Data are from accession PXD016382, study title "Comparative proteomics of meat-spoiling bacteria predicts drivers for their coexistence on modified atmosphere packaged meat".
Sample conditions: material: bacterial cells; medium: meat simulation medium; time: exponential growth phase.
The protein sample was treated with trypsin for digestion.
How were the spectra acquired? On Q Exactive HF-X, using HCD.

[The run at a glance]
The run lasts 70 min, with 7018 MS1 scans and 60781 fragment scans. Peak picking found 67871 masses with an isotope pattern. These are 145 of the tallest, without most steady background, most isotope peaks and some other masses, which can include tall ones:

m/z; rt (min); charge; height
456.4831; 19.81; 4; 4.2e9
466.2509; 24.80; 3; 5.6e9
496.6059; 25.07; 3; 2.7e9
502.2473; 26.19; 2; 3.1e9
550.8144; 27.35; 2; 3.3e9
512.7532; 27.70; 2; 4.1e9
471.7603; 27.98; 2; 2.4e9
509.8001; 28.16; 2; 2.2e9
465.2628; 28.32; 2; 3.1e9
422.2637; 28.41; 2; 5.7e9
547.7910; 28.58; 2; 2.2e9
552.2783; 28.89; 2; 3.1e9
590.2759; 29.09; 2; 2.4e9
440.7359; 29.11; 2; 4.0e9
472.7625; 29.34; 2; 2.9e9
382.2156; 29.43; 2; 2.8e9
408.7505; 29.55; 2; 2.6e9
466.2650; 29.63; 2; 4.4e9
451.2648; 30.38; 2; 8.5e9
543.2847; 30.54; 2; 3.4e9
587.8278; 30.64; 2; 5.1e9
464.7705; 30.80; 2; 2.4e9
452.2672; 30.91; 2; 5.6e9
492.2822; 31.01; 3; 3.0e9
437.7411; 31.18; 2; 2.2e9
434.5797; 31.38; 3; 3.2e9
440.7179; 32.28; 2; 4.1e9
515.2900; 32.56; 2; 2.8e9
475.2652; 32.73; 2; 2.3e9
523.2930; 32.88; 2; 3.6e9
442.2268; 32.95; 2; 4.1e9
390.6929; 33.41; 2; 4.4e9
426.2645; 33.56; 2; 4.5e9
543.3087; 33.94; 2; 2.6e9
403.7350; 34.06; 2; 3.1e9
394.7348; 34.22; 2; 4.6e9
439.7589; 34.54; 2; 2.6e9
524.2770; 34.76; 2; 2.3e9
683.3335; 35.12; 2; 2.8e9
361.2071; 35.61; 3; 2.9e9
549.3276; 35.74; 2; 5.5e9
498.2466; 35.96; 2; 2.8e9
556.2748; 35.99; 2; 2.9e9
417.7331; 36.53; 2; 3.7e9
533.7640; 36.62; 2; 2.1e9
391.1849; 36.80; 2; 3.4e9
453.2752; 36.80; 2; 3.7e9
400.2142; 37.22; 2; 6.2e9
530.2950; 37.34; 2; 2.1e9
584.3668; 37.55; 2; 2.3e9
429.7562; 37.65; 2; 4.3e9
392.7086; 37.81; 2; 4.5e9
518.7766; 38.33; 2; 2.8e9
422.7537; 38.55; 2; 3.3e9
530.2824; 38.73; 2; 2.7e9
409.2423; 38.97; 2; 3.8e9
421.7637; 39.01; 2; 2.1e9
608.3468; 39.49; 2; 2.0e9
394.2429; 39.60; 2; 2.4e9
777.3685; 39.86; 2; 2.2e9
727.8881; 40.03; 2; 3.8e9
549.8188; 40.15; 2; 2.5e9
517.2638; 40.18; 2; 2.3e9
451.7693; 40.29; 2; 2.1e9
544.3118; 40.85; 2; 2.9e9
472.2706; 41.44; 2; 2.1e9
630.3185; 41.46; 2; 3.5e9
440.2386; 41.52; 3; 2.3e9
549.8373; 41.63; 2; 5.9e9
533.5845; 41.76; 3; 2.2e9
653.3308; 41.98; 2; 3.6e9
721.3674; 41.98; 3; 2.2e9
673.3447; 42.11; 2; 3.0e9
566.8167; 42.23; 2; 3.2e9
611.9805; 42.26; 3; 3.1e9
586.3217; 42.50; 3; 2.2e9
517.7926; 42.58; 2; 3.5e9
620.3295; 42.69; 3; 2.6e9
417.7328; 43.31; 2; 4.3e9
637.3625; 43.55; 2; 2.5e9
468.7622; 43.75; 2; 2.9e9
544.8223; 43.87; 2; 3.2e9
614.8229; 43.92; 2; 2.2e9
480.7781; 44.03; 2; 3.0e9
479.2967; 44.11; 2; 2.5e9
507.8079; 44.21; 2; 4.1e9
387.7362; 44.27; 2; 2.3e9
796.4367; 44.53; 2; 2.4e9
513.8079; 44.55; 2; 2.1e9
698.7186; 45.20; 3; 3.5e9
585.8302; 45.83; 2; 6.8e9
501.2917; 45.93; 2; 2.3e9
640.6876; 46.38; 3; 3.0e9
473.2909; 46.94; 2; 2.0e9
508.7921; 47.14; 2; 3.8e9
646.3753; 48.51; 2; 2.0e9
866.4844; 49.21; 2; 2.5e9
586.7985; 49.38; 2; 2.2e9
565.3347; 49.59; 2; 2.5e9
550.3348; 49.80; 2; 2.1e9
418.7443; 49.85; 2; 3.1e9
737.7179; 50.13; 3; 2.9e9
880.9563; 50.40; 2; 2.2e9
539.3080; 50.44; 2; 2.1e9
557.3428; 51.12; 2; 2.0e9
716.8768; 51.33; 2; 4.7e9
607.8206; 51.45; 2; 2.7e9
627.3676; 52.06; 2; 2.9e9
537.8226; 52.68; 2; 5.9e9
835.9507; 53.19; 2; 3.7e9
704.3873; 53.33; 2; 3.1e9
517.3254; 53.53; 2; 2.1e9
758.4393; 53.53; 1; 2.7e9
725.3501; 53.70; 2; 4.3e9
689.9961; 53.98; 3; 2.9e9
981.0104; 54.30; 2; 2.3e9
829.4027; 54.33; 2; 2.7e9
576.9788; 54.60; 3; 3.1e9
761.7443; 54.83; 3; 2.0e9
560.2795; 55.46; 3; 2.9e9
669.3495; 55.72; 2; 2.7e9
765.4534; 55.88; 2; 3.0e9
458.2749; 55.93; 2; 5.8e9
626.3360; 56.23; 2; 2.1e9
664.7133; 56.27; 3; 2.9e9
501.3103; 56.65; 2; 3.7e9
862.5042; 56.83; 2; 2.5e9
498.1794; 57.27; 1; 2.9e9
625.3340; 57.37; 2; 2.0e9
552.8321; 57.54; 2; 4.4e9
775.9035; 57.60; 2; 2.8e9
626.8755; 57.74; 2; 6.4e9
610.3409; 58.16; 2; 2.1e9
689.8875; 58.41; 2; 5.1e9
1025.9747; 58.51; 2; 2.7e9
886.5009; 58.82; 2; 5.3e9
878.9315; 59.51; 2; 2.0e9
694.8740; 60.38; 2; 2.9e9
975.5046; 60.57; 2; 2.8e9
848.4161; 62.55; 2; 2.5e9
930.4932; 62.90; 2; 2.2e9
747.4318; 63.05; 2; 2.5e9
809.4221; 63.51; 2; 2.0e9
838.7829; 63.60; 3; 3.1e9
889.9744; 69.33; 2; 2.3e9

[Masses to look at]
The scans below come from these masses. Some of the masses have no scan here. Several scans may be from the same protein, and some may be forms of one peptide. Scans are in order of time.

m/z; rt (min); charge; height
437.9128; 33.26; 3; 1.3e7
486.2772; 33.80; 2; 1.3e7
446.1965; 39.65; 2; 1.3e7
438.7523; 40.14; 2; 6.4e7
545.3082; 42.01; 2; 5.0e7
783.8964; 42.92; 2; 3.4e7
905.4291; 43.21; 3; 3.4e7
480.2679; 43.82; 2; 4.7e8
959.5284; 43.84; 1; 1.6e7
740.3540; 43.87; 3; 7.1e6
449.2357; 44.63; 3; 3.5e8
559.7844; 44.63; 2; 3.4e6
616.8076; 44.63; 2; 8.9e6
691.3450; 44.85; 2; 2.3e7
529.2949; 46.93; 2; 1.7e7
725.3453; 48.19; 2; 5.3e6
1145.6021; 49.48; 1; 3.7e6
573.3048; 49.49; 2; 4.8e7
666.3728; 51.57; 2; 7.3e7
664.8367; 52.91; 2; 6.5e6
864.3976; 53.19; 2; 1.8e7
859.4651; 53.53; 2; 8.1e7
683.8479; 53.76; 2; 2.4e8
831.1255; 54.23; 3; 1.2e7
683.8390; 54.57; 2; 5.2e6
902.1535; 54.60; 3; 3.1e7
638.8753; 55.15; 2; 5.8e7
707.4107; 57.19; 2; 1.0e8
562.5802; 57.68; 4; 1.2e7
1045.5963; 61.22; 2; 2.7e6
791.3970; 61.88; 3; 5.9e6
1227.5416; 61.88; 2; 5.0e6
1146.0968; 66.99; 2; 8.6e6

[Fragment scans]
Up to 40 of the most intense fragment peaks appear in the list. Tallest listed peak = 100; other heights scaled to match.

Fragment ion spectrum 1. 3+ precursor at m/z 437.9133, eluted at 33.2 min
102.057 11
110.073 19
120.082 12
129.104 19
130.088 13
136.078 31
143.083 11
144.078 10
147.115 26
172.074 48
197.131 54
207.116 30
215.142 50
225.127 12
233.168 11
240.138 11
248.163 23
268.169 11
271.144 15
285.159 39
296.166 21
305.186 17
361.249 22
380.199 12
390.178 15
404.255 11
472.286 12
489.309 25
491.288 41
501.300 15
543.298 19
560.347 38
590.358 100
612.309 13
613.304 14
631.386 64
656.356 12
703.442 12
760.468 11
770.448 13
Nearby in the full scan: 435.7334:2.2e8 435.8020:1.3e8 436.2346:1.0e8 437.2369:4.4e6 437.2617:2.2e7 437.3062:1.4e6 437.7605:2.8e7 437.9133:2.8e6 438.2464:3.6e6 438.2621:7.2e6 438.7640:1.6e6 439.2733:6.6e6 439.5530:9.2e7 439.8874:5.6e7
Proposed peptides:
1. IEHLYLTSAHK (confidence 0.90)
Source protein: NH(3)-dependent NAD(+) synthetase (nadE, A0AB35FZU7)
Assignments: imm. H at 110.073 | y1-NH3 at 130.088 | imm. Y at 136.078 | y1 at 147.115 | a2 at 215.142 | b2-H2O at 225.127 | b3 at 380.199 | y5 at 543.298 | parent++ at 656.356

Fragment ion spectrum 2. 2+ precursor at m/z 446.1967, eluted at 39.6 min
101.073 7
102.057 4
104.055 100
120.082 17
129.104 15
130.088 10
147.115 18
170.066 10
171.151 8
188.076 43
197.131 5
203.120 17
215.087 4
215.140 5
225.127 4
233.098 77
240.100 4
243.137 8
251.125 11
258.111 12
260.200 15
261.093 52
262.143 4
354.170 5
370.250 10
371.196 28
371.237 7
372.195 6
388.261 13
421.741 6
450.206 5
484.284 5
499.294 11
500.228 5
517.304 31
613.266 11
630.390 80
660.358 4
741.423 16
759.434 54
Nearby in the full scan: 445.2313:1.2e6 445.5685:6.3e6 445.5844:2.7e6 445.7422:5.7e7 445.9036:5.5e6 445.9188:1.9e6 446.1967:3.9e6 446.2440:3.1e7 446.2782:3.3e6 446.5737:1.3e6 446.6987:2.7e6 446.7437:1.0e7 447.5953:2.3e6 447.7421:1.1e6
Proposed peptides:
1. FMYGMDK (confidence 0.98)
Source protein: FIG146085: 3'-to-5' oligoribonuclease A, Bacillus type (C122C_0451, A0ABM9V637)
Assignments: imm. M at 104.055 | imm. F at 120.082 | y1-H2O at 129.104 | y1-NH3 at 130.088 | y1 at 147.115 | a2 at 251.125 | y2 at 262.143 | y4 at 450.206 | y5 at 613.266

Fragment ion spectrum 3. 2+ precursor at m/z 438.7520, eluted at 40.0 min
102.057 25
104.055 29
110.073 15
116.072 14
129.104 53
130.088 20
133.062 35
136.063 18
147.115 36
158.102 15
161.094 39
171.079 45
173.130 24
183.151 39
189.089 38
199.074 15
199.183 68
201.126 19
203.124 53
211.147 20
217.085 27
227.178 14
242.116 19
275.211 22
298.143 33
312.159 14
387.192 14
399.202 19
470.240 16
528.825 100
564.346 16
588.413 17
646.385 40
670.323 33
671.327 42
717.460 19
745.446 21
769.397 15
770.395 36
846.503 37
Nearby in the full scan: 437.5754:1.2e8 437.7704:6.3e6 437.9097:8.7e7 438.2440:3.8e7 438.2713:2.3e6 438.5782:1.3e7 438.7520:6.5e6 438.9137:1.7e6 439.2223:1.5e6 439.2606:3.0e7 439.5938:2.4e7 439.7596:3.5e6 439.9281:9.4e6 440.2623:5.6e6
Proposed peptides:
1. MVDSALIK (confidence 0.90)
Source protein: FIG146085: 3'-to-5' oligoribonuclease A, Bacillus type (C122C_0451, A0ABM9V637)
Assignments: imm. M at 104.055 | y1-H2O at 129.104 | y1-NH3 at 130.088 | y1 at 147.115 | a2 at 203.124 | y6 at 646.385 | y7 at 745.446

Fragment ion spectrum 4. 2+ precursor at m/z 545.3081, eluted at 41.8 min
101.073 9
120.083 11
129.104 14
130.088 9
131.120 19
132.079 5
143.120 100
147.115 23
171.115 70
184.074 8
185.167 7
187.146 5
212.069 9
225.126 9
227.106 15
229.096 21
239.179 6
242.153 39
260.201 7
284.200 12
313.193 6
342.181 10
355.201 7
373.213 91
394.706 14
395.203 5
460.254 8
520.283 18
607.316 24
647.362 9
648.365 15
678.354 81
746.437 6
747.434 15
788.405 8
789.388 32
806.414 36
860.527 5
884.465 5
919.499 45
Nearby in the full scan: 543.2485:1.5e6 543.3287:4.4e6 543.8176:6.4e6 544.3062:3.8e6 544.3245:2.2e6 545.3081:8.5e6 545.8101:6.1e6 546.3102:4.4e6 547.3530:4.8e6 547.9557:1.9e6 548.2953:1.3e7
Proposed peptides:
1. AVLQASFPEK (confidence 0.99)
Source protein: FIG146085: 3'-to-5' oligoribonuclease A, Bacillus type (C122C_0451, A0ABM9V637)
Assignments: imm. Q at 101.073 | imm. F at 120.083 | y1-H2O at 129.104 | y1-NH3 at 130.088 | a2 at 143.120 | y1 at 147.115 | b2 at 171.115 | internal PE at 227.106 | internal LQ at 242.153 | b3 at 284.200 | internal LQA at 313.193 | y3-H2O at 355.201 | y3 at 373.213 | y7-H2O++ at 394.706 | y8++ at 460.254 | y4 at 520.283 | y5 at 607.316 | y6 at 678.354 | y7-H2O at 788.405 | y7-NH3 at 789.388 | y7 at 806.414 | y8 at 919.499

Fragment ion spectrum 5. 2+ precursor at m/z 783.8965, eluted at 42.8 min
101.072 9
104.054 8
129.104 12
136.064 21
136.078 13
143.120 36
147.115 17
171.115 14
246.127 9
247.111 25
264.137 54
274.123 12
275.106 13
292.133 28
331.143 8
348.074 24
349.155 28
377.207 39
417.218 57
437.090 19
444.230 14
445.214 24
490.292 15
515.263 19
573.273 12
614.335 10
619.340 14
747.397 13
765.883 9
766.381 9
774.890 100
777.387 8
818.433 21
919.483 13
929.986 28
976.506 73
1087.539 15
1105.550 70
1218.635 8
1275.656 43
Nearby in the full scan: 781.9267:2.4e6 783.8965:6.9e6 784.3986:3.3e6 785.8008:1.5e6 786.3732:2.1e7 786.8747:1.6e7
Proposed peptides:
1. QYGIEGTAQEITEK (confidence 0.99)
Source protein: FIG146085: 3'-to-5' oligoribonuclease A, Bacillus type (C122C_0451, A0ABM9V637)
Assignments: a1 at 101.072 | y1-H2O at 129.104 | imm. Y at 136.078 | internal GI-CO at 143.120 | y1 at 147.115 | internal GI at 171.115 | a2 at 264.137 | b2-H2O at 274.123 | b2-NH3 at 275.106 | b2 at 292.133 | b3-H2O at 331.143 | b3 at 349.155 | y3 at 377.207 | b4-H2O at 444.230 | b4-NH3 at 445.214 | y4 at 490.292 | b5-H2O at 573.273 | y5 at 619.340 | y6 at 747.397 | parent-H2O++ at 774.890 | y7 at 818.433 | y8 at 919.483 | y9 at 976.506 | y10-H2O at 1087.539 | y10 at 1105.550 | y11 at 1218.635 | y12 at 1275.656

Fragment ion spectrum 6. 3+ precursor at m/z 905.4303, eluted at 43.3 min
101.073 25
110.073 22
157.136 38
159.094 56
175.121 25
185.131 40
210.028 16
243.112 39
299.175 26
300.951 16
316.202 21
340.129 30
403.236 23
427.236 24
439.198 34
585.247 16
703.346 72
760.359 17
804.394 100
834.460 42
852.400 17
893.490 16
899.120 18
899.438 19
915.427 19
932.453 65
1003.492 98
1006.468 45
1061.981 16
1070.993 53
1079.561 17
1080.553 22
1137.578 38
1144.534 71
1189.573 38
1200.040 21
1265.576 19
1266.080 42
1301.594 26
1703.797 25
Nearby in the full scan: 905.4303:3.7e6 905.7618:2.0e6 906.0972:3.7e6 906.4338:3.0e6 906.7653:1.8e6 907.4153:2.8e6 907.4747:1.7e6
Proposed peptides:
1. IANQFEGGGHPMASGAWAQTGQDVER (confidence 0.99)
Source protein: FIG146085: 3'-to-5' oligoribonuclease A, Bacillus type (C122C_0451, A0ABM9V637)
Assignments: imm. Q at 101.073 | imm. H at 110.073 | a2 at 157.136 | imm. W at 159.094 | y1 at 175.121 | b2 at 185.131 | internal NQ at 243.112 | b3 at 299.175 | y3 at 403.236 | b4 at 427.236 | b6 at 703.346 | y7 at 804.394 | y16++ at 852.400 | y8-NH3 at 915.427 | y8 at 932.453 | y9 at 1003.492 | b20++ at 1006.468 | y21-H2O++ at 1061.981 | y21++ at 1070.993 | y22++ at 1144.534 | y10 at 1189.573 | y23-NH3++ at 1200.040 | y24++ at 1265.576 | y24++ isotope at 1266.080 | y16 at 1703.797

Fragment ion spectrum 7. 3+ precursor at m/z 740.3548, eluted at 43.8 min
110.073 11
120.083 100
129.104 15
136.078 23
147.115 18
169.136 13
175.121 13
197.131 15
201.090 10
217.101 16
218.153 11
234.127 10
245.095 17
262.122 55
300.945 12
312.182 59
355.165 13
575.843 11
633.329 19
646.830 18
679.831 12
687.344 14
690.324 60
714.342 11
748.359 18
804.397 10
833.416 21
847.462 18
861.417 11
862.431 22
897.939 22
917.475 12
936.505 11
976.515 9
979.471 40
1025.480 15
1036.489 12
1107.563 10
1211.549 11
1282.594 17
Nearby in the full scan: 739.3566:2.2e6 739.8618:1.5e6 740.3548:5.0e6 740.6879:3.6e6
Proposed peptides:
1. FNYEAVHHNMETITENAAK (confidence 0.99)
Source protein: FIG146085: 3'-to-5' oligoribonuclease A, Bacillus type (C122C_0451, A0ABM9V637)
Assignments: imm. H at 110.073 | imm. F at 120.083 | y1-H2O at 129.104 | imm. Y at 136.078 | y1 at 147.115 | internal EA at 201.090 | y2 at 218.153 | a2 at 234.127 | b2-NH3 at 245.095 | b2 at 262.122 | y6 at 633.329 | y12++ at 679.831 | y13++ at 748.359 | y15++ at 833.416 | y8 at 847.462 | y16++ at 897.939 | y9 at 976.515 | y17++ at 979.471 | y18++ at 1036.489

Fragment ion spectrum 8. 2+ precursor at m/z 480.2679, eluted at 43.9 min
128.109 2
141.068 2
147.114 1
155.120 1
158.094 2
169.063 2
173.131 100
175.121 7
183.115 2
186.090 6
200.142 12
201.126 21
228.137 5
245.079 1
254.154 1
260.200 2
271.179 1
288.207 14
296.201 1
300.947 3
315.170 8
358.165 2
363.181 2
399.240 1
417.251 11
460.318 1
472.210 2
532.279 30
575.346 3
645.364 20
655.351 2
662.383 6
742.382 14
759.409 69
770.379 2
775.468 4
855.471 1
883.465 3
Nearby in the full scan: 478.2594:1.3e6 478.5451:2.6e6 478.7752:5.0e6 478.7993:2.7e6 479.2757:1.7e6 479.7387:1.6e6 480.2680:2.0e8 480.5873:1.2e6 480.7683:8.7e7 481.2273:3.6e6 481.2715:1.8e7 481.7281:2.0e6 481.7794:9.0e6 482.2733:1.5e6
Proposed peptides:
1. SLNIDEIR (confidence 0.99)
Source protein: Biotin carboxyl carrier protein of acetyl-CoA carboxylase (accB, A0AB35FYD1)
Assignments: y1-NH3 at 158.094 | a2 at 173.131 | y1 at 175.121 | b2-H2O at 183.115 | internal LN-CO at 200.142 | b2 at 201.126 | internal LN at 228.137 | internal DE at 245.079 | y2-NH3 at 271.179 | y2 at 288.207 | b3 at 315.170 | internal IDE at 358.165 | y3-H2O at 399.240 | y3 at 417.251 | internal NIDE at 472.210 | y4 at 532.279 | y5 at 645.364 | y6-NH3 at 742.382 | y6 at 759.409 | y7-NH3 at 855.471
Apparently also in the isolation window: ANLSDSLLK (2+, m/z 480.78): y1 at 147.114 | b2 at 186.090 | y2 at 260.200 | y4 at 460.318 | y5 at 575.346 | y6 at 662.383 | y7 at 775.468

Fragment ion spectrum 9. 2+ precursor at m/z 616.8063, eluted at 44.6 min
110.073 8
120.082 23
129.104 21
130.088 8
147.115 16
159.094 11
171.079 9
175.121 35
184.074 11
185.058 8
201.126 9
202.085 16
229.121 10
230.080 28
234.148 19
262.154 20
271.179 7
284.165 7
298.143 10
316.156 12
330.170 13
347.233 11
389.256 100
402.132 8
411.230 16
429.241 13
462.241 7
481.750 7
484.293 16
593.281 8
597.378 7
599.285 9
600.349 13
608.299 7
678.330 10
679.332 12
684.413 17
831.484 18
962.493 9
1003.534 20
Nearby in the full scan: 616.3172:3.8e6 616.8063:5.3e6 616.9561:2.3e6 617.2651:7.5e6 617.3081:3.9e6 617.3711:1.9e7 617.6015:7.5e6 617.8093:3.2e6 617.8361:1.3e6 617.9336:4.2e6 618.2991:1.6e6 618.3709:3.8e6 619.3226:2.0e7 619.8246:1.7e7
Proposed peptides:
1. NDGDFSLHLSK (confidence 0.99)
Source protein: Biotin carboxyl carrier protein of acetyl-CoA carboxylase (accB, A0AB35FYD1)
Assignments: imm. H at 110.073 | imm. F at 120.082 | y1-H2O at 129.104 | y1-NH3 at 130.088 | y1 at 147.115 | a2 at 202.085 | b2 at 230.080 | y2 at 234.148 | y3 at 347.233 | b4 at 402.132 | y4 at 484.293 | y5 at 597.378 | parent-NH3++ at 608.299 | y6 at 684.413 | y7 at 831.484 | y9 at 1003.534

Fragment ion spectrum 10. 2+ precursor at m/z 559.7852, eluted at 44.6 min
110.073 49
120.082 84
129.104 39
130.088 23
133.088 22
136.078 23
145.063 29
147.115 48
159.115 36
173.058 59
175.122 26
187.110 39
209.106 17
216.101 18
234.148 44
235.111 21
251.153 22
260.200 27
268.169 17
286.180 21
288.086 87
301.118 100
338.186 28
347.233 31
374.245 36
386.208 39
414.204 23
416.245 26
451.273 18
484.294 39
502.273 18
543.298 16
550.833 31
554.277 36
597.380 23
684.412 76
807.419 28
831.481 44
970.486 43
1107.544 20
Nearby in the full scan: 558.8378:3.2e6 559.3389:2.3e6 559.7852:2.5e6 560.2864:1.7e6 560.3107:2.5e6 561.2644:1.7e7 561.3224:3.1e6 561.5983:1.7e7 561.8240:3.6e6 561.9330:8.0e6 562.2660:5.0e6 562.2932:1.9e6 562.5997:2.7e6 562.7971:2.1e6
Against scan 9, this peptide measures about 114.04 Da lighter. The two peak together, so the shorter may have broken off the longer in the ion source. Shared peaks include scan 9's y1, y2, y3, y4, y5, y6 and y7. Moved by the same mass: that scan's b4 to 288.086 (b3 here).
Proposed peptides:
1. DGDFSLHLSK (confidence 0.99)
Source protein: Biotin carboxyl carrier protein of acetyl-CoA carboxylase (accB, A0AB35FYD1)
Assignments: imm. H at 110.073 | imm. F at 120.082 | y1-H2O at 129.104 | y1-NH3 at 130.088 | a2 at 145.063 | y1 at 147.115 | b2 at 173.058 | y2 at 234.148 | internal FS at 235.111 | internal LH at 251.153 | b3 at 288.086 | internal SLH at 338.186 | y3 at 347.233 | y7++ at 416.245 | internal SLHL at 451.273 | y4 at 484.294 | y9++ at 502.273 | y5 at 597.380 | y6 at 684.412 | y7 at 831.481

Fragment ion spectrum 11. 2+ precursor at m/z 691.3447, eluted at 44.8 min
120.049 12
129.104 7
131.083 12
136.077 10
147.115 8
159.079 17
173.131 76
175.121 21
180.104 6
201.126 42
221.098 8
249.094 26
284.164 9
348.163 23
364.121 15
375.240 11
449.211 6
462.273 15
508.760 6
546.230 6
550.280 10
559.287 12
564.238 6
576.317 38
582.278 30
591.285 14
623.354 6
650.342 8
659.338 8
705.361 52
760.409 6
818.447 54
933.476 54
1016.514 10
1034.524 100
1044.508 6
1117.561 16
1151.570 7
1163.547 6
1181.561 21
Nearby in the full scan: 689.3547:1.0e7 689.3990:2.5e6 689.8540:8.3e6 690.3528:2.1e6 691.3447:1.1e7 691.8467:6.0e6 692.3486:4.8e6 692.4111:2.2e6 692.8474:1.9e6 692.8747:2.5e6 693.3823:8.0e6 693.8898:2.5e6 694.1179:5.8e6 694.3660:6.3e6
Proposed peptides:
1. SLM(ox)TDLENSSLR (confidence 0.99)
Source protein: Biotin carboxyl carrier protein of acetyl-CoA carboxylase (accB, A0AB35FYD1)
Assignments: a2 at 173.131 | y1 at 175.121 | b2 at 201.126 | internal M(ox)T-CO at 221.098 | internal M(ox)T at 249.094 | b3-CH4SO at 284.164 | b3 at 348.163 | internal M(ox)TD at 364.121 | y3 at 375.240 | b4 at 449.211 | y4 at 462.273 | y9-H2O++ at 508.760 | b5-H2O at 546.230 | y5-NH3 at 559.287 | b5 at 564.238 | y5 at 576.317 | y10-H2O++ at 582.278 | y10++ at 591.285 | y6 at 705.361 | y7 at 818.447 | y8 at 933.476 | y9-H2O at 1016.514 | y9 at 1034.524 | y10-CH4SO at 1117.561 | y10-H2O at 1163.547 | y10 at 1181.561

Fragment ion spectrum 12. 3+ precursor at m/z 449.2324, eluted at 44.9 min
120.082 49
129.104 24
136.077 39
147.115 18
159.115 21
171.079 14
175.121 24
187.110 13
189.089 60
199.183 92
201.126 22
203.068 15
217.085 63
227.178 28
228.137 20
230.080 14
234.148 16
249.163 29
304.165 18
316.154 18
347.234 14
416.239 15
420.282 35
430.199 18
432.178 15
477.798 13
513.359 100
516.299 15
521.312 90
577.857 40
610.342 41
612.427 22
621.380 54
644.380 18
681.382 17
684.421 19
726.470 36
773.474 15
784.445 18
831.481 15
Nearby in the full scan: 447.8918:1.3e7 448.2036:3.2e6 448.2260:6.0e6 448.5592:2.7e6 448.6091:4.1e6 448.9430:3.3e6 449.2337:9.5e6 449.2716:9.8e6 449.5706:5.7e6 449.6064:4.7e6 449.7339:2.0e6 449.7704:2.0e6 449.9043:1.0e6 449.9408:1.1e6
Compared with scan 9, this peptide measures about 113.08 Da heavier. The two peak together, so the shorter may have broken off the longer in the ion source. Recurring here: that scan's y1, y2, y3, y6 and y7.
Proposed peptides:
1. INDGDFSLHLSK (confidence 0.90)
Source protein: Biotin carboxyl carrier protein of acetyl-CoA carboxylase (accB, A0AB35FYD1)
Assignments: imm. F at 120.082 | y1-H2O at 129.104 | y1 at 147.115 | b2 at 228.137 | y2 at 234.148 | y3 at 347.234 | y7++ at 416.239 | y6 at 684.421 | y7 at 831.481

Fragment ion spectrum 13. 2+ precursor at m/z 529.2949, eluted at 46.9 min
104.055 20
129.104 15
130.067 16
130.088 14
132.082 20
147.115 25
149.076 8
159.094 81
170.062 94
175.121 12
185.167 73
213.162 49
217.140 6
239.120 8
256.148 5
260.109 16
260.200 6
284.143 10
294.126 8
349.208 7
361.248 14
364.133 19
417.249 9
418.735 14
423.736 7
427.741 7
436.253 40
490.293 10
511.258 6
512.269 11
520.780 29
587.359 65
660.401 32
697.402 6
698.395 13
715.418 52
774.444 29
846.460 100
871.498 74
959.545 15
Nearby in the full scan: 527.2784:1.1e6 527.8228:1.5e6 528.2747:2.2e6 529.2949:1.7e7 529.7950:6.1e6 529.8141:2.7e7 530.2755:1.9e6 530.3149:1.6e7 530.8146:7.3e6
Proposed peptides:
1. WPNGLETIK (confidence 0.99)
Source protein: FIG146085: 3'-to-5' oligoribonuclease A, Bacillus type (C122C_0451, A0ABM9V637)
Assignments: y1-H2O at 129.104 | y1-NH3 at 130.088 | y1 at 147.115 | imm. W at 159.094 | a2 at 256.148 | y2 at 260.200 | b2 at 284.143 | y3 at 361.248 | y8-NH3++ at 427.741 | y8++ at 436.253 | y4 at 490.293 | internal PNGLE at 511.258 | parent-NH3++ at 520.780 | y6 at 660.401 | y7 at 774.444 | y8 at 871.498
Apparently also in the isolation window: VLMQGIIER (2+, m/z 529.81): y1 at 175.121 | b2 at 213.162 | y3 at 417.249 | y5 at 587.359 | y6 at 715.418 | y7 at 846.460 | y8 at 959.545

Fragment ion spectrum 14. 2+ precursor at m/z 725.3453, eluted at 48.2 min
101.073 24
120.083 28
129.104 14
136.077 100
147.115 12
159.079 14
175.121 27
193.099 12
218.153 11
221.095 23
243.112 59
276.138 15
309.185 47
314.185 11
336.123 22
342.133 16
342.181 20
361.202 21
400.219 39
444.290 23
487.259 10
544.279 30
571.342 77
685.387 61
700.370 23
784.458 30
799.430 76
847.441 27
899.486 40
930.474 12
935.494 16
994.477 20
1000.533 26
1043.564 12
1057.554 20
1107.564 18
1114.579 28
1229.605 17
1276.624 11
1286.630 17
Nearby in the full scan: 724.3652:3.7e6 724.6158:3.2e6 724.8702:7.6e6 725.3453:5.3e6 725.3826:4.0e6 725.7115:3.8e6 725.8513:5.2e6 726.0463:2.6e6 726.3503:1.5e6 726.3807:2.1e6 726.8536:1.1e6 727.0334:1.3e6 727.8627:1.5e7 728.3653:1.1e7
Proposed peptides:
1. YGDGGTDVNPLWR (confidence 0.90)
Source protein: NH(3)-dependent NAD(+) synthetase (nadE, A0AB35FZU7)
Assignments: imm. Y at 136.077 | internal GT at 159.079 | y1 at 175.121 | a2 at 193.099 | b2 at 221.095 | b3 at 336.123 | y2 at 361.202 | y4 at 571.342 | y5 at 685.387 | y6 at 784.458 | y7 at 899.486 | y8 at 1000.533 | y9 at 1057.554 | y10 at 1114.579 | y11 at 1229.605 | y12 at 1286.630
Apparently also in the isolation window: GGQVLM(ox)FGVGGPDAK (2+, m/z 724.87): y1 at 147.115 | y2 at 218.153 | b3 at 243.112 | b4 at 342.181 | y5 at 487.259 | y6 at 544.279 | y8 at 700.370 | y9 at 847.441 | y10 at 994.477 | y11 at 1107.564

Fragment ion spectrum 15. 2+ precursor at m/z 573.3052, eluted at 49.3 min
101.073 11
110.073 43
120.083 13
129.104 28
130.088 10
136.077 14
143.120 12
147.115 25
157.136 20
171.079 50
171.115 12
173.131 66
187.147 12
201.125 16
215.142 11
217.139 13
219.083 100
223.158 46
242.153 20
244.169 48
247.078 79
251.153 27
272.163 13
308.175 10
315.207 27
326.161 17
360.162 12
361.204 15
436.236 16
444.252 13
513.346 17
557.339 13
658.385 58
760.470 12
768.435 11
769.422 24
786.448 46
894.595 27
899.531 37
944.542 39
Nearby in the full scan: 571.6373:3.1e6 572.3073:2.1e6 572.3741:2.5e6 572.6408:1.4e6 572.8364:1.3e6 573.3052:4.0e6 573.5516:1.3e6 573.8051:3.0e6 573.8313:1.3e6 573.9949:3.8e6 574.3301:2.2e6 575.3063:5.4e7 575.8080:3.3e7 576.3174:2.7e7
Proposed peptides:
1. DMLQTLEAPK (confidence 0.99)
Source protein: NH(3)-dependent NAD(+) synthetase (nadE, A0AB35FZU7)
Assignments: imm. Q at 101.073 | y1-H2O at 129.104 | y1-NH3 at 130.088 | y1 at 147.115 | internal TL-CO at 187.147 | internal TL at 215.142 | a2 at 219.083 | internal LQ at 242.153 | y2 at 244.169 | b2 at 247.078 | y3 at 315.207 | b3 at 360.162 | y4 at 444.252 | y5 at 557.339 | y6 at 658.385 | y7-H2O at 768.435 | y7-NH3 at 769.422 | y7 at 786.448 | y8 at 899.531

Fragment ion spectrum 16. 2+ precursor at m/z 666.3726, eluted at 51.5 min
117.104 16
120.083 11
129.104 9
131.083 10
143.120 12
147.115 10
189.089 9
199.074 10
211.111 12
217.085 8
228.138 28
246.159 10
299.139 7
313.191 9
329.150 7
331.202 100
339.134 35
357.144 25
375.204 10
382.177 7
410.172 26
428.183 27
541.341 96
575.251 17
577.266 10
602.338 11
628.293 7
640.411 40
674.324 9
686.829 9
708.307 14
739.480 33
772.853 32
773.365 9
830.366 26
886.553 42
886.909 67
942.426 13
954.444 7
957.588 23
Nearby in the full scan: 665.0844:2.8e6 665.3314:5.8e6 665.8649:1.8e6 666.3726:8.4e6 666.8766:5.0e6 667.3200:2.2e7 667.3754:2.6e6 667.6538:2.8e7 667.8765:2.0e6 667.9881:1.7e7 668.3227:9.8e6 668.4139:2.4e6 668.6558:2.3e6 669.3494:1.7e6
Proposed peptides:
1. ESGTAFVVPLPSK (confidence 0.99)
Source protein: FIG146085: 3'-to-5' oligoribonuclease A, Bacillus type (C122C_0451, A0ABM9V637)
Assignments: imm. F at 120.083 | y1-H2O at 129.104 | y1 at 147.115 | a2 at 189.089 | b2-H2O at 199.074 | b2 at 217.085 | y3-H2O at 313.191 | y3 at 331.202 | b4-H2O at 357.144 | b5-H2O at 428.183 | y5 at 541.341 | b6-H2O at 575.251 | y6 at 640.411 | b7-H2O at 674.324 | y7 at 739.480 | y8 at 886.553 | y9 at 957.588
Apparently also in the isolation window: VQIDGDRFDFVMSDEAR (3+, m/z 667.32): b2 at 228.138 | y2 at 246.159 | y3 at 375.204 | y5 at 577.266 | y6 at 708.307 | y8 at 954.444

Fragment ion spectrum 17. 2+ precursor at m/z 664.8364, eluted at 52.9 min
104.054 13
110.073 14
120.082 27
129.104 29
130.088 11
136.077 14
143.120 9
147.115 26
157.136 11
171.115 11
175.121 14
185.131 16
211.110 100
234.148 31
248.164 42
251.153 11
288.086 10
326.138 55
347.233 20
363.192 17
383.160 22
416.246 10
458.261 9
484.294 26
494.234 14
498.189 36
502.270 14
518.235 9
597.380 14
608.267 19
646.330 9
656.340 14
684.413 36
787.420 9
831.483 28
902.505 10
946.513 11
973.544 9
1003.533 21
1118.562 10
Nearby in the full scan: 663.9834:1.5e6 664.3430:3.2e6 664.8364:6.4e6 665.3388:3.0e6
Relative to scan 12, the neutral mass is about 17.02 Da lighter. Recurring here: that scan's y1, y2, y3, y6, y7 and y7++.
Proposed peptides:
1. IN(-nh3)DGDFSLHLSK (confidence 0.75)
Source protein: Biotin carboxyl carrier protein of acetyl-CoA carboxylase (accB, A0AB35FYD1), if the peptide is right
Assignments: imm. H at 110.073 | imm. F at 120.082 | y1-H2O at 129.104 | y1-NH3 at 130.088 | y1 at 147.115 | b2 at 211.110 | y2 at 234.148 | internal LH at 251.153 | internal DGD at 288.086 | b3 at 326.138 | y3 at 347.233 | b4 at 383.160 | y7++ at 416.246 | y4 at 484.294 | b5 at 498.189 | y9++ at 502.270 | y5 at 597.380 | y6 at 684.413 | y7 at 831.483 | y8 at 946.513 | y9 at 1003.533 | y10 at 1118.562

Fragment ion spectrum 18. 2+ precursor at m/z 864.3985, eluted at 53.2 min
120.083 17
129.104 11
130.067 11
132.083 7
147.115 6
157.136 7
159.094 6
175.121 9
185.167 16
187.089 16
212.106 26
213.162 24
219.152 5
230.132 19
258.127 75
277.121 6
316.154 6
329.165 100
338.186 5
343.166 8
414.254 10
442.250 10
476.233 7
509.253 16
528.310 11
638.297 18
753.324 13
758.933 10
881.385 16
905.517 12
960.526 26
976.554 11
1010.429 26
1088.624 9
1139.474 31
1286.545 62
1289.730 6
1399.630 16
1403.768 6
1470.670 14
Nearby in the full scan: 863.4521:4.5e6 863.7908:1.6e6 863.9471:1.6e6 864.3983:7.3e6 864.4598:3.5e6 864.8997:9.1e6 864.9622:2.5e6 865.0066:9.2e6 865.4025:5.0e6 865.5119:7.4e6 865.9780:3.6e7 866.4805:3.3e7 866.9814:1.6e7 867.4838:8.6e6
Proposed peptides:
1. AWAIFEEQDEGNYR (confidence 0.99)
Source protein: FIG146085: 3'-to-5' oligoribonuclease A, Bacillus type (C122C_0451, A0ABM9V637)
Assignments: imm. F at 120.083 | imm. W at 159.094 | y1 at 175.121 | a2 at 230.132 | b2 at 258.127 | internal FE at 277.121 | b3 at 329.165 | y2 at 338.186 | a4 at 414.254 | b4 at 442.250 | y4 at 509.253 | y5 at 638.297 | y6 at 753.324 | y7 at 881.385 | y8 at 1010.429 | y9 at 1139.474 | y10 at 1286.545 | y11 at 1399.630 | y12 at 1470.670
Apparently also in the isolation window: VIISDIKPFNVENLK (2+, m/z 865.01): y1 at 147.115 | b2 at 213.162 | b5 at 528.310 | y8 at 960.526 | y9 at 1088.624 | y12 at 1403.768

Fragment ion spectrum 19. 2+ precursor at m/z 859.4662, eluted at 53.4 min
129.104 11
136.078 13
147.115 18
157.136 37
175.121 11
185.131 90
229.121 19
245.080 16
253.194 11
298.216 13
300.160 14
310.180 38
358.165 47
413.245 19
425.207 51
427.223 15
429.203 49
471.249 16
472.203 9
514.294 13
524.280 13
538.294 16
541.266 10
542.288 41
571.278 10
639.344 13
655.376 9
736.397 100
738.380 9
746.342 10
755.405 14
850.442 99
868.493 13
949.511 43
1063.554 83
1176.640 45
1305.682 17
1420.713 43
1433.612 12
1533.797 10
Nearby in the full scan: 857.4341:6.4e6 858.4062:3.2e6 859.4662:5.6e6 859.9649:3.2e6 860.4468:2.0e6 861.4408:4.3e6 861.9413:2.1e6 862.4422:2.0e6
Proposed peptides:
1. IAIDELNVNPTIDYK (confidence 0.99)
Source protein: NH(3)-dependent NAD(+) synthetase (nadE, A0AB35FZU7)
Assignments: y1-H2O at 129.104 | imm. Y at 136.078 | y1 at 147.115 | a2 at 157.136 | b2 at 185.131 | internal ID at 229.121 | internal DE at 245.080 | b3 at 298.216 | internal AID at 300.160 | y2 at 310.180 | internal IDE at 358.165 | b4 at 413.245 | y3 at 425.207 | internal PTID at 427.223 | internal AIDE at 429.203 | internal IDEL at 471.249 | a5 at 514.294 | b5-H2O at 524.280 | y4 at 538.294 | b5 at 542.288 | y5 at 639.344 | b6 at 655.376 | y6 at 736.397 | y7 at 850.442 | b8 at 868.493 | y8 at 949.511 | y9 at 1063.554 | y10 at 1176.640 | y11 at 1305.682 | y12 at 1420.713 | y13 at 1533.797

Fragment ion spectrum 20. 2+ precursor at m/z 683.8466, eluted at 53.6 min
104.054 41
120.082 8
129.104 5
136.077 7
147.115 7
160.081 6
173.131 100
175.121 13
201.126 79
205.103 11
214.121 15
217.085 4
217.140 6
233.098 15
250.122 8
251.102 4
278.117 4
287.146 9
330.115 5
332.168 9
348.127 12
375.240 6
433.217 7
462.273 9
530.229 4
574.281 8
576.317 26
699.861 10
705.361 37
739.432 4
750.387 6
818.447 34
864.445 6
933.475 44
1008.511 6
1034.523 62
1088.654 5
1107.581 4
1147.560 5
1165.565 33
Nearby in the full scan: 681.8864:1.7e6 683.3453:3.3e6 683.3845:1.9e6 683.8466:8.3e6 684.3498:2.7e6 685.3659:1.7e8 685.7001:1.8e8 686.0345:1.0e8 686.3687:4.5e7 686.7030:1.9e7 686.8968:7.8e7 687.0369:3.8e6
Proposed peptides:
1. SLMTDLENSSLR isolated at M+1 (confidence 0.99)
Source protein: Biotin carboxyl carrier protein of acetyl-CoA carboxylase (accB, A0AB35FYD1)
Assignments: imm. M at 104.054 | a2 at 173.131 | y1 at 175.121 | b2 at 201.126 | internal MT-CO at 205.103 | internal TD at 217.085 | internal MT at 233.098 | internal MTD-H2O at 330.115 | b3 at 332.168 | internal MTD at 348.127 | y3 at 375.240 | b4 at 433.217 | y4 at 462.273 | b5-H2O at 530.229 | y10-H2O++ at 574.281 | y5 at 576.317 | y6 at 705.361 | y7 at 818.447 | y8 at 933.475 | y9 at 1034.523 | y10-H2O at 1147.560 | y10 at 1165.565

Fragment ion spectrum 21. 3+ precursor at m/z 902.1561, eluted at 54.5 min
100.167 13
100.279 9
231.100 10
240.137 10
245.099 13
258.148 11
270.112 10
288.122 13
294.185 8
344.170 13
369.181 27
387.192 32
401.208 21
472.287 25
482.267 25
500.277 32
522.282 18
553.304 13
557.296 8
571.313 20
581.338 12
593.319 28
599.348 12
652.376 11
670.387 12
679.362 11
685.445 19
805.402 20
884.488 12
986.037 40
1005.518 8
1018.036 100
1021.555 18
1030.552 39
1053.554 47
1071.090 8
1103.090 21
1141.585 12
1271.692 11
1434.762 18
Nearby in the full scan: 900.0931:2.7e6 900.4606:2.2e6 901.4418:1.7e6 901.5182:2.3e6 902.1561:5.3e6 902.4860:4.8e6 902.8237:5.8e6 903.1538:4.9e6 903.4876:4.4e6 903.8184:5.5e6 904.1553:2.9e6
Proposed peptides:
1. VGTEIVAPM(ox)VGTVYLQPKPDAPMFK (confidence 0.99)
Source protein: a variant or close relative of Biotin carboxyl carrier protein of acetyl-CoA carboxylase (accB, A0AB35FYD1)
Assignments: internal TE at 231.100 | b3-H2O at 240.137 | internal PM(ox) at 245.099 | b3 at 258.148 | internal GTE-H2O at 270.112 | internal GTE at 288.122 | y2 at 294.185 | internal PM(ox)V at 344.170 | b4-H2O at 369.181 | b4 at 387.192 | internal GTEI at 401.208 | b5-H2O at 482.267 | b5 at 500.277 | y4 at 522.282 | b6-H2O at 581.338 | y5 at 593.319 | b6 at 599.348 | b7-H2O at 652.376 | b7 at 670.387 | y7 at 805.402 | y18-CH4SO++ at 986.037 | y18++ at 1018.036 | y19-CH4SO++ at 1021.555 | y9 at 1030.552 | y19++ at 1053.554 | y20-CH4SO++ at 1071.090 | y20++ at 1103.090 | y10-NH3 at 1141.585 | y11 at 1271.692 | y12 at 1434.762

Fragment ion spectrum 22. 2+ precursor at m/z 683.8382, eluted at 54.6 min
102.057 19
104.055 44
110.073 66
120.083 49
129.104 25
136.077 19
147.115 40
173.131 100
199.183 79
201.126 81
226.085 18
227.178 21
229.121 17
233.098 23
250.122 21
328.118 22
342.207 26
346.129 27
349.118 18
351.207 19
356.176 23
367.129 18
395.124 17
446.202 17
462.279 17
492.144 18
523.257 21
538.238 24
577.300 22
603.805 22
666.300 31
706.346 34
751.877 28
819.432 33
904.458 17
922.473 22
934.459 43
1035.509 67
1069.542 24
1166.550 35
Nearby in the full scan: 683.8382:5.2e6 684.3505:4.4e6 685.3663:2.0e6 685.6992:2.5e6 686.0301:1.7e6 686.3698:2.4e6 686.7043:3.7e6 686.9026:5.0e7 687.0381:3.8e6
Proposed peptides:
1. SLMTDLEN(deam)SSLR (confidence 0.98)
Source protein: Biotin carboxyl carrier protein of acetyl-CoA carboxylase (accB, A0AB35FYD1)
Assignments: imm. E at 102.057 | imm. M at 104.055 | a2 at 173.131 | b2 at 201.126 | y5 at 577.300 | y6 at 706.346 | y7 at 819.432 | y8 at 934.459 | y9 at 1035.509 | y10 at 1166.550

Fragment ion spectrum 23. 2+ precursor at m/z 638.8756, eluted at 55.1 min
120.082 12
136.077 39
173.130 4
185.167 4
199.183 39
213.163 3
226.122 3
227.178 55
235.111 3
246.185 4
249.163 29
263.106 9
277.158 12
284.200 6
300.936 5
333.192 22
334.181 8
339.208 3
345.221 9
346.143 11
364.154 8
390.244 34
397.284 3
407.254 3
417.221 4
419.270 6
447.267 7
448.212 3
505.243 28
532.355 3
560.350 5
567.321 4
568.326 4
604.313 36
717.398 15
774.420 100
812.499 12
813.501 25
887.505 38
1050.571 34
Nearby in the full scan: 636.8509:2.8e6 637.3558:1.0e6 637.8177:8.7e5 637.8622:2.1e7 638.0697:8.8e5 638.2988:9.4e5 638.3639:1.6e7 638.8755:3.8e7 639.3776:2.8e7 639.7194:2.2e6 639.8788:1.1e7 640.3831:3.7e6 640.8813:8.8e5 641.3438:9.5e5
Proposed peptides:
1. LLYIGIVGDTGR (confidence 0.99)
Source protein: FIG146085: 3'-to-5' oligoribonuclease A, Bacillus type (C122C_0451, A0ABM9V637)
Assignments: imm. Y at 136.077 | internal IV-CO at 185.167 | a2 at 199.183 | internal IV at 213.163 | b2 at 227.178 | internal LY-CO at 249.163 | internal LY at 277.158 | internal IGI at 284.200 | y3 at 333.192 | internal YIG at 334.181 | b3 at 390.244 | internal LYIG at 447.267 | y5 at 505.243 | a5 at 532.355 | b5 at 560.350 | y6 at 604.313 | y7 at 717.398 | y8 at 774.420 | y9 at 887.505 | y10 at 1050.571

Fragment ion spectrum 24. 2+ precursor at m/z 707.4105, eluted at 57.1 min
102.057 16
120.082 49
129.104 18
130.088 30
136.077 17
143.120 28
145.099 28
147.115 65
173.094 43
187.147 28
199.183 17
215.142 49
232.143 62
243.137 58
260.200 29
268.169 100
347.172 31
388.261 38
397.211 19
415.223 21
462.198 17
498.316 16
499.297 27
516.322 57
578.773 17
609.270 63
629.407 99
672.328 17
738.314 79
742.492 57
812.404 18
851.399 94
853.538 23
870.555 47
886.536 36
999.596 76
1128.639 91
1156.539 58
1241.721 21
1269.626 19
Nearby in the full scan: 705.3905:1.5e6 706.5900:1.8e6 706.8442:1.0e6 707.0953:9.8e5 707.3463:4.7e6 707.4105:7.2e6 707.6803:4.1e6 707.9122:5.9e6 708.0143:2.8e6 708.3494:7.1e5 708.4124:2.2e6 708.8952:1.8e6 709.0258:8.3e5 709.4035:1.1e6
Proposed peptides:
1. ATIEEQLLQQIK (confidence 0.50)
2. ATIEEQILQQIK (confidence 0.50)
I/L variants: identical fragment masses.
Source protein: FIG146085: 3'-to-5' oligoribonuclease A, Bacillus type (C122C_0451, A0ABM9V637)
Assignments, assuming the first: imm. E at 102.057 | y1-H2O at 129.104 | y1-NH3 at 130.088 | a2 at 145.099 | y1 at 147.115 | b2 at 173.094 | internal TI-CO at 187.147 | internal TI at 215.142 | internal IE at 243.137 | y2 at 260.200 | b3-H2O at 268.169 | y3 at 388.261 | b4-H2O at 397.211 | b4 at 415.223 | y4-NH3 at 499.297 | y4 at 516.322 | y5 at 629.407 | b6 at 672.328 | y6 at 742.492 | y7 at 870.555 | y8 at 999.596 | y9 at 1128.639 | y10 at 1241.721
Apparently also in the isolation window: LFDEHGITNEIIEFDDGR (3+, m/z 707.34): y2 at 232.143 | y3 at 347.172 | y4 at 462.198 | y5 at 609.270 | y6 at 738.314 | b7 at 812.404 | y7 at 851.399 | b10 at 1156.539 | b11 at 1269.626

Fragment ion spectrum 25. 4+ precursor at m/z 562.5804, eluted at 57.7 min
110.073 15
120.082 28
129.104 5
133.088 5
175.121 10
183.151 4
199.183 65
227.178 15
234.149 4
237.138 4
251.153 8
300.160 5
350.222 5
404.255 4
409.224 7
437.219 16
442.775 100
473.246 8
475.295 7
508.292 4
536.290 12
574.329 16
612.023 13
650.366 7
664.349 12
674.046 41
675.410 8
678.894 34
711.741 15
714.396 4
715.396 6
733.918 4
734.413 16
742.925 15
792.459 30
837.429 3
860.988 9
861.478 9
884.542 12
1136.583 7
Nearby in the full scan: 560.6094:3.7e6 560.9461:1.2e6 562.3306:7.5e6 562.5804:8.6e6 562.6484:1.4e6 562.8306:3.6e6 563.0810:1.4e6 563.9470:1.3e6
Proposed peptides:
1. IIADLHVQPFIDPLTEIRR isolated at M+1 (confidence 0.99)
Source protein: NH(3)-dependent NAD(+) synthetase (nadE, A0AB35FZU7)
Assignments: imm. H at 110.073 | imm. F at 120.082 | y1 at 175.121 | a2 at 199.183 | b2 at 227.178 | internal HV at 237.138 | internal LH at 251.153 | internal IAD at 300.160 | internal LHV at 350.222 | internal ADLH at 437.219 | y7++ at 442.775 | internal PFID at 473.246 | y14+++ at 574.329 | y15+++ at 612.023 | y16+++ at 650.366 | y17+++ at 674.046 | y11++ at 678.894 | y18+++ at 711.741 | y12-H2O++ at 733.918 | y12-NH3++ at 734.413 | y12++ at 742.925 | y13++ at 792.459 | y14++ at 860.988 | y7 at 884.542

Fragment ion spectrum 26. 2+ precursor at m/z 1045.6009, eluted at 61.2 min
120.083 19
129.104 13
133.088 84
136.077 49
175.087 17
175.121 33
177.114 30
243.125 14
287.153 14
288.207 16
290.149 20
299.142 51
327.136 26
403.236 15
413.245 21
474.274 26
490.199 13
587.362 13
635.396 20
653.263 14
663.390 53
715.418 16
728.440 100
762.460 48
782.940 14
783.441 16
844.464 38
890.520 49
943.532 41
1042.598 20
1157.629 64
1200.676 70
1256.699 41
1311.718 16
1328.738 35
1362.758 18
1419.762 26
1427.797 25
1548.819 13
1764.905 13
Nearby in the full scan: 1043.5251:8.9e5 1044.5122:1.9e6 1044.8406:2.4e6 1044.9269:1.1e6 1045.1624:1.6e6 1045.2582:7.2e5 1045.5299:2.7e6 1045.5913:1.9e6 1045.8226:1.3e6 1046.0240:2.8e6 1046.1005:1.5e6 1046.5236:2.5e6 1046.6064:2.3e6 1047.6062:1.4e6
Proposed peptides:
1. IIADLHVQPFIDPLTEIR (confidence 0.90)
Source protein: NH(3)-dependent NAD(+) synthetase (nadE, A0AB35FZU7)
Assignments: imm. F at 120.083 | y1 at 175.121 | y2 at 288.207 | b4 at 413.245 | a6 at 635.396 | b6 at 663.390 | y6 at 728.440 | b7 at 762.460 | y13++ at 782.940 | y13++ isotope at 783.441 | b8 at 890.520 | y10 at 1200.676 | y11-NH3 at 1311.718 | y11 at 1328.738 | b12 at 1362.758 | y12 at 1427.797

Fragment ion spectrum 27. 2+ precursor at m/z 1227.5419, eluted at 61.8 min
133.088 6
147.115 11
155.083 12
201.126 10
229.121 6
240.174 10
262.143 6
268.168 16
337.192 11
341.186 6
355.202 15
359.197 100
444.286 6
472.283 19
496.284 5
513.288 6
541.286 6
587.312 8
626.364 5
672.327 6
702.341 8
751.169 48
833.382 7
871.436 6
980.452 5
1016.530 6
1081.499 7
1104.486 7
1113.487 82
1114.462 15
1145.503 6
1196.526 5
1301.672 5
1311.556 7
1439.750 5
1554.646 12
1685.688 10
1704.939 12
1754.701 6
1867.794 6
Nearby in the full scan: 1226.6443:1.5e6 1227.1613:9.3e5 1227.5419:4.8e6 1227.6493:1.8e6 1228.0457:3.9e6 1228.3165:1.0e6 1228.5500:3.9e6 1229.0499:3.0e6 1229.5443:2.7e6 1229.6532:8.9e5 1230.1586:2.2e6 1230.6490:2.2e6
Proposed peptides:
1. EVPGLSWMNEDDTFMDDIPDK (confidence 0.99)
Source protein: FIG146085: 3'-to-5' oligoribonuclease A, Bacillus type (C122C_0451, A0ABM9V637)
Assignments: y1 at 147.115 | internal PG at 155.083 | a2 at 201.126 | b2 at 229.121 | y2 at 262.143 | internal PGL at 268.168 | y3-H2O at 341.186 | internal PGLS at 355.202 | y3 at 359.197 | y4 at 472.283 | b5 at 496.284 | internal PGLSW at 541.286 | y5 at 587.312 | internal PGLSWM at 672.327 | y6 at 702.341 | y7 at 833.382 | y8 at 980.452 | y9 at 1081.499 | y19-H2O++ at 1104.486 | y19++ at 1113.487 | y10 at 1196.526 | y11 at 1311.556 | y13 at 1554.646 | y14 at 1685.688

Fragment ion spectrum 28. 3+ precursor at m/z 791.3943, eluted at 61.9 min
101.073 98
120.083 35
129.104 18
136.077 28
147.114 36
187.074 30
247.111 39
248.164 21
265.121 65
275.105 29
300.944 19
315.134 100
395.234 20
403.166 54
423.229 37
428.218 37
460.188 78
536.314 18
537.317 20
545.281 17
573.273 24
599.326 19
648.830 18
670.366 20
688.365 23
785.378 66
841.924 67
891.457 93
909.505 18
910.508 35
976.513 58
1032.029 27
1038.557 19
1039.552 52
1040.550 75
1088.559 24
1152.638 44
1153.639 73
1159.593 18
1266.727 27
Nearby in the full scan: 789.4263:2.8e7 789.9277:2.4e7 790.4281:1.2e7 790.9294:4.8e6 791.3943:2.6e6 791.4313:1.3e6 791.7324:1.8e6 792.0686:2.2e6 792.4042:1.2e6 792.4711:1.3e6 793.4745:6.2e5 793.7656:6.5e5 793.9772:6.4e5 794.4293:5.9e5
Proposed peptides:
1. EYQGIVIGTDHAAEAFAGFFTK (confidence 0.90)
Source protein: NH(3)-dependent NAD(+) synthetase (nadE, A0AB35FZU7)
Assignments: imm. Q at 101.073 | imm. F at 120.083 | y1-H2O at 129.104 | imm. Y at 136.077 | y1 at 147.114 | y2 at 248.164 | a2 at 265.121 | b2-H2O at 275.105 | y3 at 395.234 | b3-H2O at 403.166 | b4-H2O at 460.188 | b5-H2O at 573.273 | y5 at 599.326 | y12++ at 648.830 | y6 at 670.366 | y15++ at 785.378 | y16++ at 841.924 | y17++ at 891.457 | y19++ at 976.513 | y20-NH3++ at 1032.029 | y20++ at 1040.550 | y10 at 1088.559 | y11 at 1159.593

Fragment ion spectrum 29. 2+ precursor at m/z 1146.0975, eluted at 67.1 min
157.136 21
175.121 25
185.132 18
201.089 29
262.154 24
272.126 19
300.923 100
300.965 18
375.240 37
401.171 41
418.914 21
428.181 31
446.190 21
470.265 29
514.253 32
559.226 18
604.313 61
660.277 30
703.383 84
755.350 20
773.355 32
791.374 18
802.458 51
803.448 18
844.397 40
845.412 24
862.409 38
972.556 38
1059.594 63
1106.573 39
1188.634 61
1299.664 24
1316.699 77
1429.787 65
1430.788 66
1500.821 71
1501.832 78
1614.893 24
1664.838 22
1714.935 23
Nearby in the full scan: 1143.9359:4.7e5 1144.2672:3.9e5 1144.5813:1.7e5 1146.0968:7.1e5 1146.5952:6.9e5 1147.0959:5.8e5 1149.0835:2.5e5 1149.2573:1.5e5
Proposed peptides:
1. SATDAMTLALQESGLVVNDLSR (confidence 0.99)
Source protein: NH(3)-dependent NAD(+) synthetase (nadE, A0AB35FZU7)
Assignments: internal LA-CO at 157.136 | y1 at 175.121 | internal LA at 185.132 | y2 at 262.154 | y3 at 375.240 | b5-H2O at 428.181 | b5 at 446.190 | b6-H2O at 559.226 | y5 at 604.313 | b7-H2O at 660.277 | y6 at 703.383 | b8-H2O at 773.355 | b8 at 791.374 | y7 at 802.458 | b9-H2O at 844.397 | b9 at 862.409 | y9 at 972.556 | y10 at 1059.594 | y11 at 1188.634 | y12-NH3 at 1299.664 | y12 at 1316.699 | y13 at 1429.787 | y13 isotope at 1430.788 | y14 at 1500.821 | y14 isotope at 1501.832

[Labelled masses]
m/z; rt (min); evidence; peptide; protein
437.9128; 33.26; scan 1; IEHLYLTSAHK; nadE
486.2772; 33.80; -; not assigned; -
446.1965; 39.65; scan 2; FMYGMDK; FIG146085: 3'-to-5' oligoribonuclease A, Bacillus type (A0ABM9V637)
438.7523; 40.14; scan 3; MVDSALIK; FIG146085: 3'-to-5' oligoribonuclease A, Bacillus type (A0ABM9V637)
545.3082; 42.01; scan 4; AVLQASFPEK; FIG146085: 3'-to-5' oligoribonuclease A, Bacillus type (A0ABM9V637)
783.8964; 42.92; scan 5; QYGIEGTAQEITEK; FIG146085: 3'-to-5' oligoribonuclease A, Bacillus type (A0ABM9V637)
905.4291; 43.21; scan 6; IANQFEGGGHPMASGAWAQTGQDVER; FIG146085: 3'-to-5' oligoribonuclease A, Bacillus type (A0ABM9V637)
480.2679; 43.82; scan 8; SLNIDEIR; accB
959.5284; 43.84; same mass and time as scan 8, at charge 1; SLNIDEIR; accB
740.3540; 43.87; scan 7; FNYEAVHHNMETITENAAK; FIG146085: 3'-to-5' oligoribonuclease A, Bacillus type (A0ABM9V637)
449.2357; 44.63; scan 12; INDGDFSLHLSK; accB
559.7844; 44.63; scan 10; DGDFSLHLSK; accB
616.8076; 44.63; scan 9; NDGDFSLHLSK; accB
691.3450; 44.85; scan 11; SLM(ox)TDLENSSLR; accB
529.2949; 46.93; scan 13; WPNGLETIK; FIG146085: 3'-to-5' oligoribonuclease A, Bacillus type (A0ABM9V637)
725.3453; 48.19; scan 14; YGDGGTDVNPLWR; nadE
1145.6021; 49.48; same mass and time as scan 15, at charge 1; DMLQTLEAPK; nadE
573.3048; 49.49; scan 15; DMLQTLEAPK; nadE
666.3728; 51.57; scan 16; ESGTAFVVPLPSK; FIG146085: 3'-to-5' oligoribonuclease A, Bacillus type (A0ABM9V637)
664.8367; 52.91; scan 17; IN(-nh3)DGDFSLHLSK (uncertain); accB, if the peptide is right
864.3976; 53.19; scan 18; AWAIFEEQDEGNYR; FIG146085: 3'-to-5' oligoribonuclease A, Bacillus type (A0ABM9V637)
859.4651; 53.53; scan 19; IAIDELNVNPTIDYK; nadE
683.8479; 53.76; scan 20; SLMTDLENSSLR isolated at M+1; accB
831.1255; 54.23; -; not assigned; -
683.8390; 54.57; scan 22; SLMTDLEN(deam)SSLR; accB
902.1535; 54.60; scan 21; VGTEIVAPM(ox)VGTVYLQPKPDAPMFK; a variant or close relative of accB
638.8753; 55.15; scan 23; LLYIGIVGDTGR; FIG146085: 3'-to-5' oligoribonuclease A, Bacillus type (A0ABM9V637)
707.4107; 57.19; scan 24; ATIEEQLLQQIK (I or L uncertain); FIG146085: 3'-to-5' oligoribonuclease A, Bacillus type (A0ABM9V637)
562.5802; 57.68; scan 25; IIADLHVQPFIDPLTEIRR isolated at M+1; nadE
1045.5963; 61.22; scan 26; IIADLHVQPFIDPLTEIR; nadE
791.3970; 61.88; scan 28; EYQGIVIGTDHAAEAFAGFFTK; nadE
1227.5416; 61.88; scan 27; EVPGLSWMNEDDTFMDDIPDK; FIG146085: 3'-to-5' oligoribonuclease A, Bacillus type (A0ABM9V637)
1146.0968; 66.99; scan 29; SATDAMTLALQESGLVVNDLSR; nadE

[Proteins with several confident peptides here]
- Scans 1, 14, 15, 19, 25, 26, 28 and 29: 8 peptides of NH(3)-dependent NAD(+) synthetase (nadE, A0AB35FZU7). These scans cover residues 8-26, 63-77, 113-134, 152-186, 194-203 and 251-261 of its 274 residues.
- Scans 2, 3, 4, 5, 6, 7, 13, 16, 18, 23, 24 and 27: 12 peptides of FIG146085: 3'-to-5' oligoribonuclease A, Bacillus type (C122C_0451, A0ABM9V637). These scans cover residues 2-13, 39-48, 56-76, 99-107, 155-173, 187-205, 238-250, 256-269, 282-307 and 311-332 of its 338 residues.
- Scans 8, 9, 10, 11, 12, 20, 21 and 22: 6 peptides of Biotin carboxyl carrier protein of acetyl-CoA carboxylase (accB, A0AB35FYD1) or of its close relatives. Scan 17 may belong here too.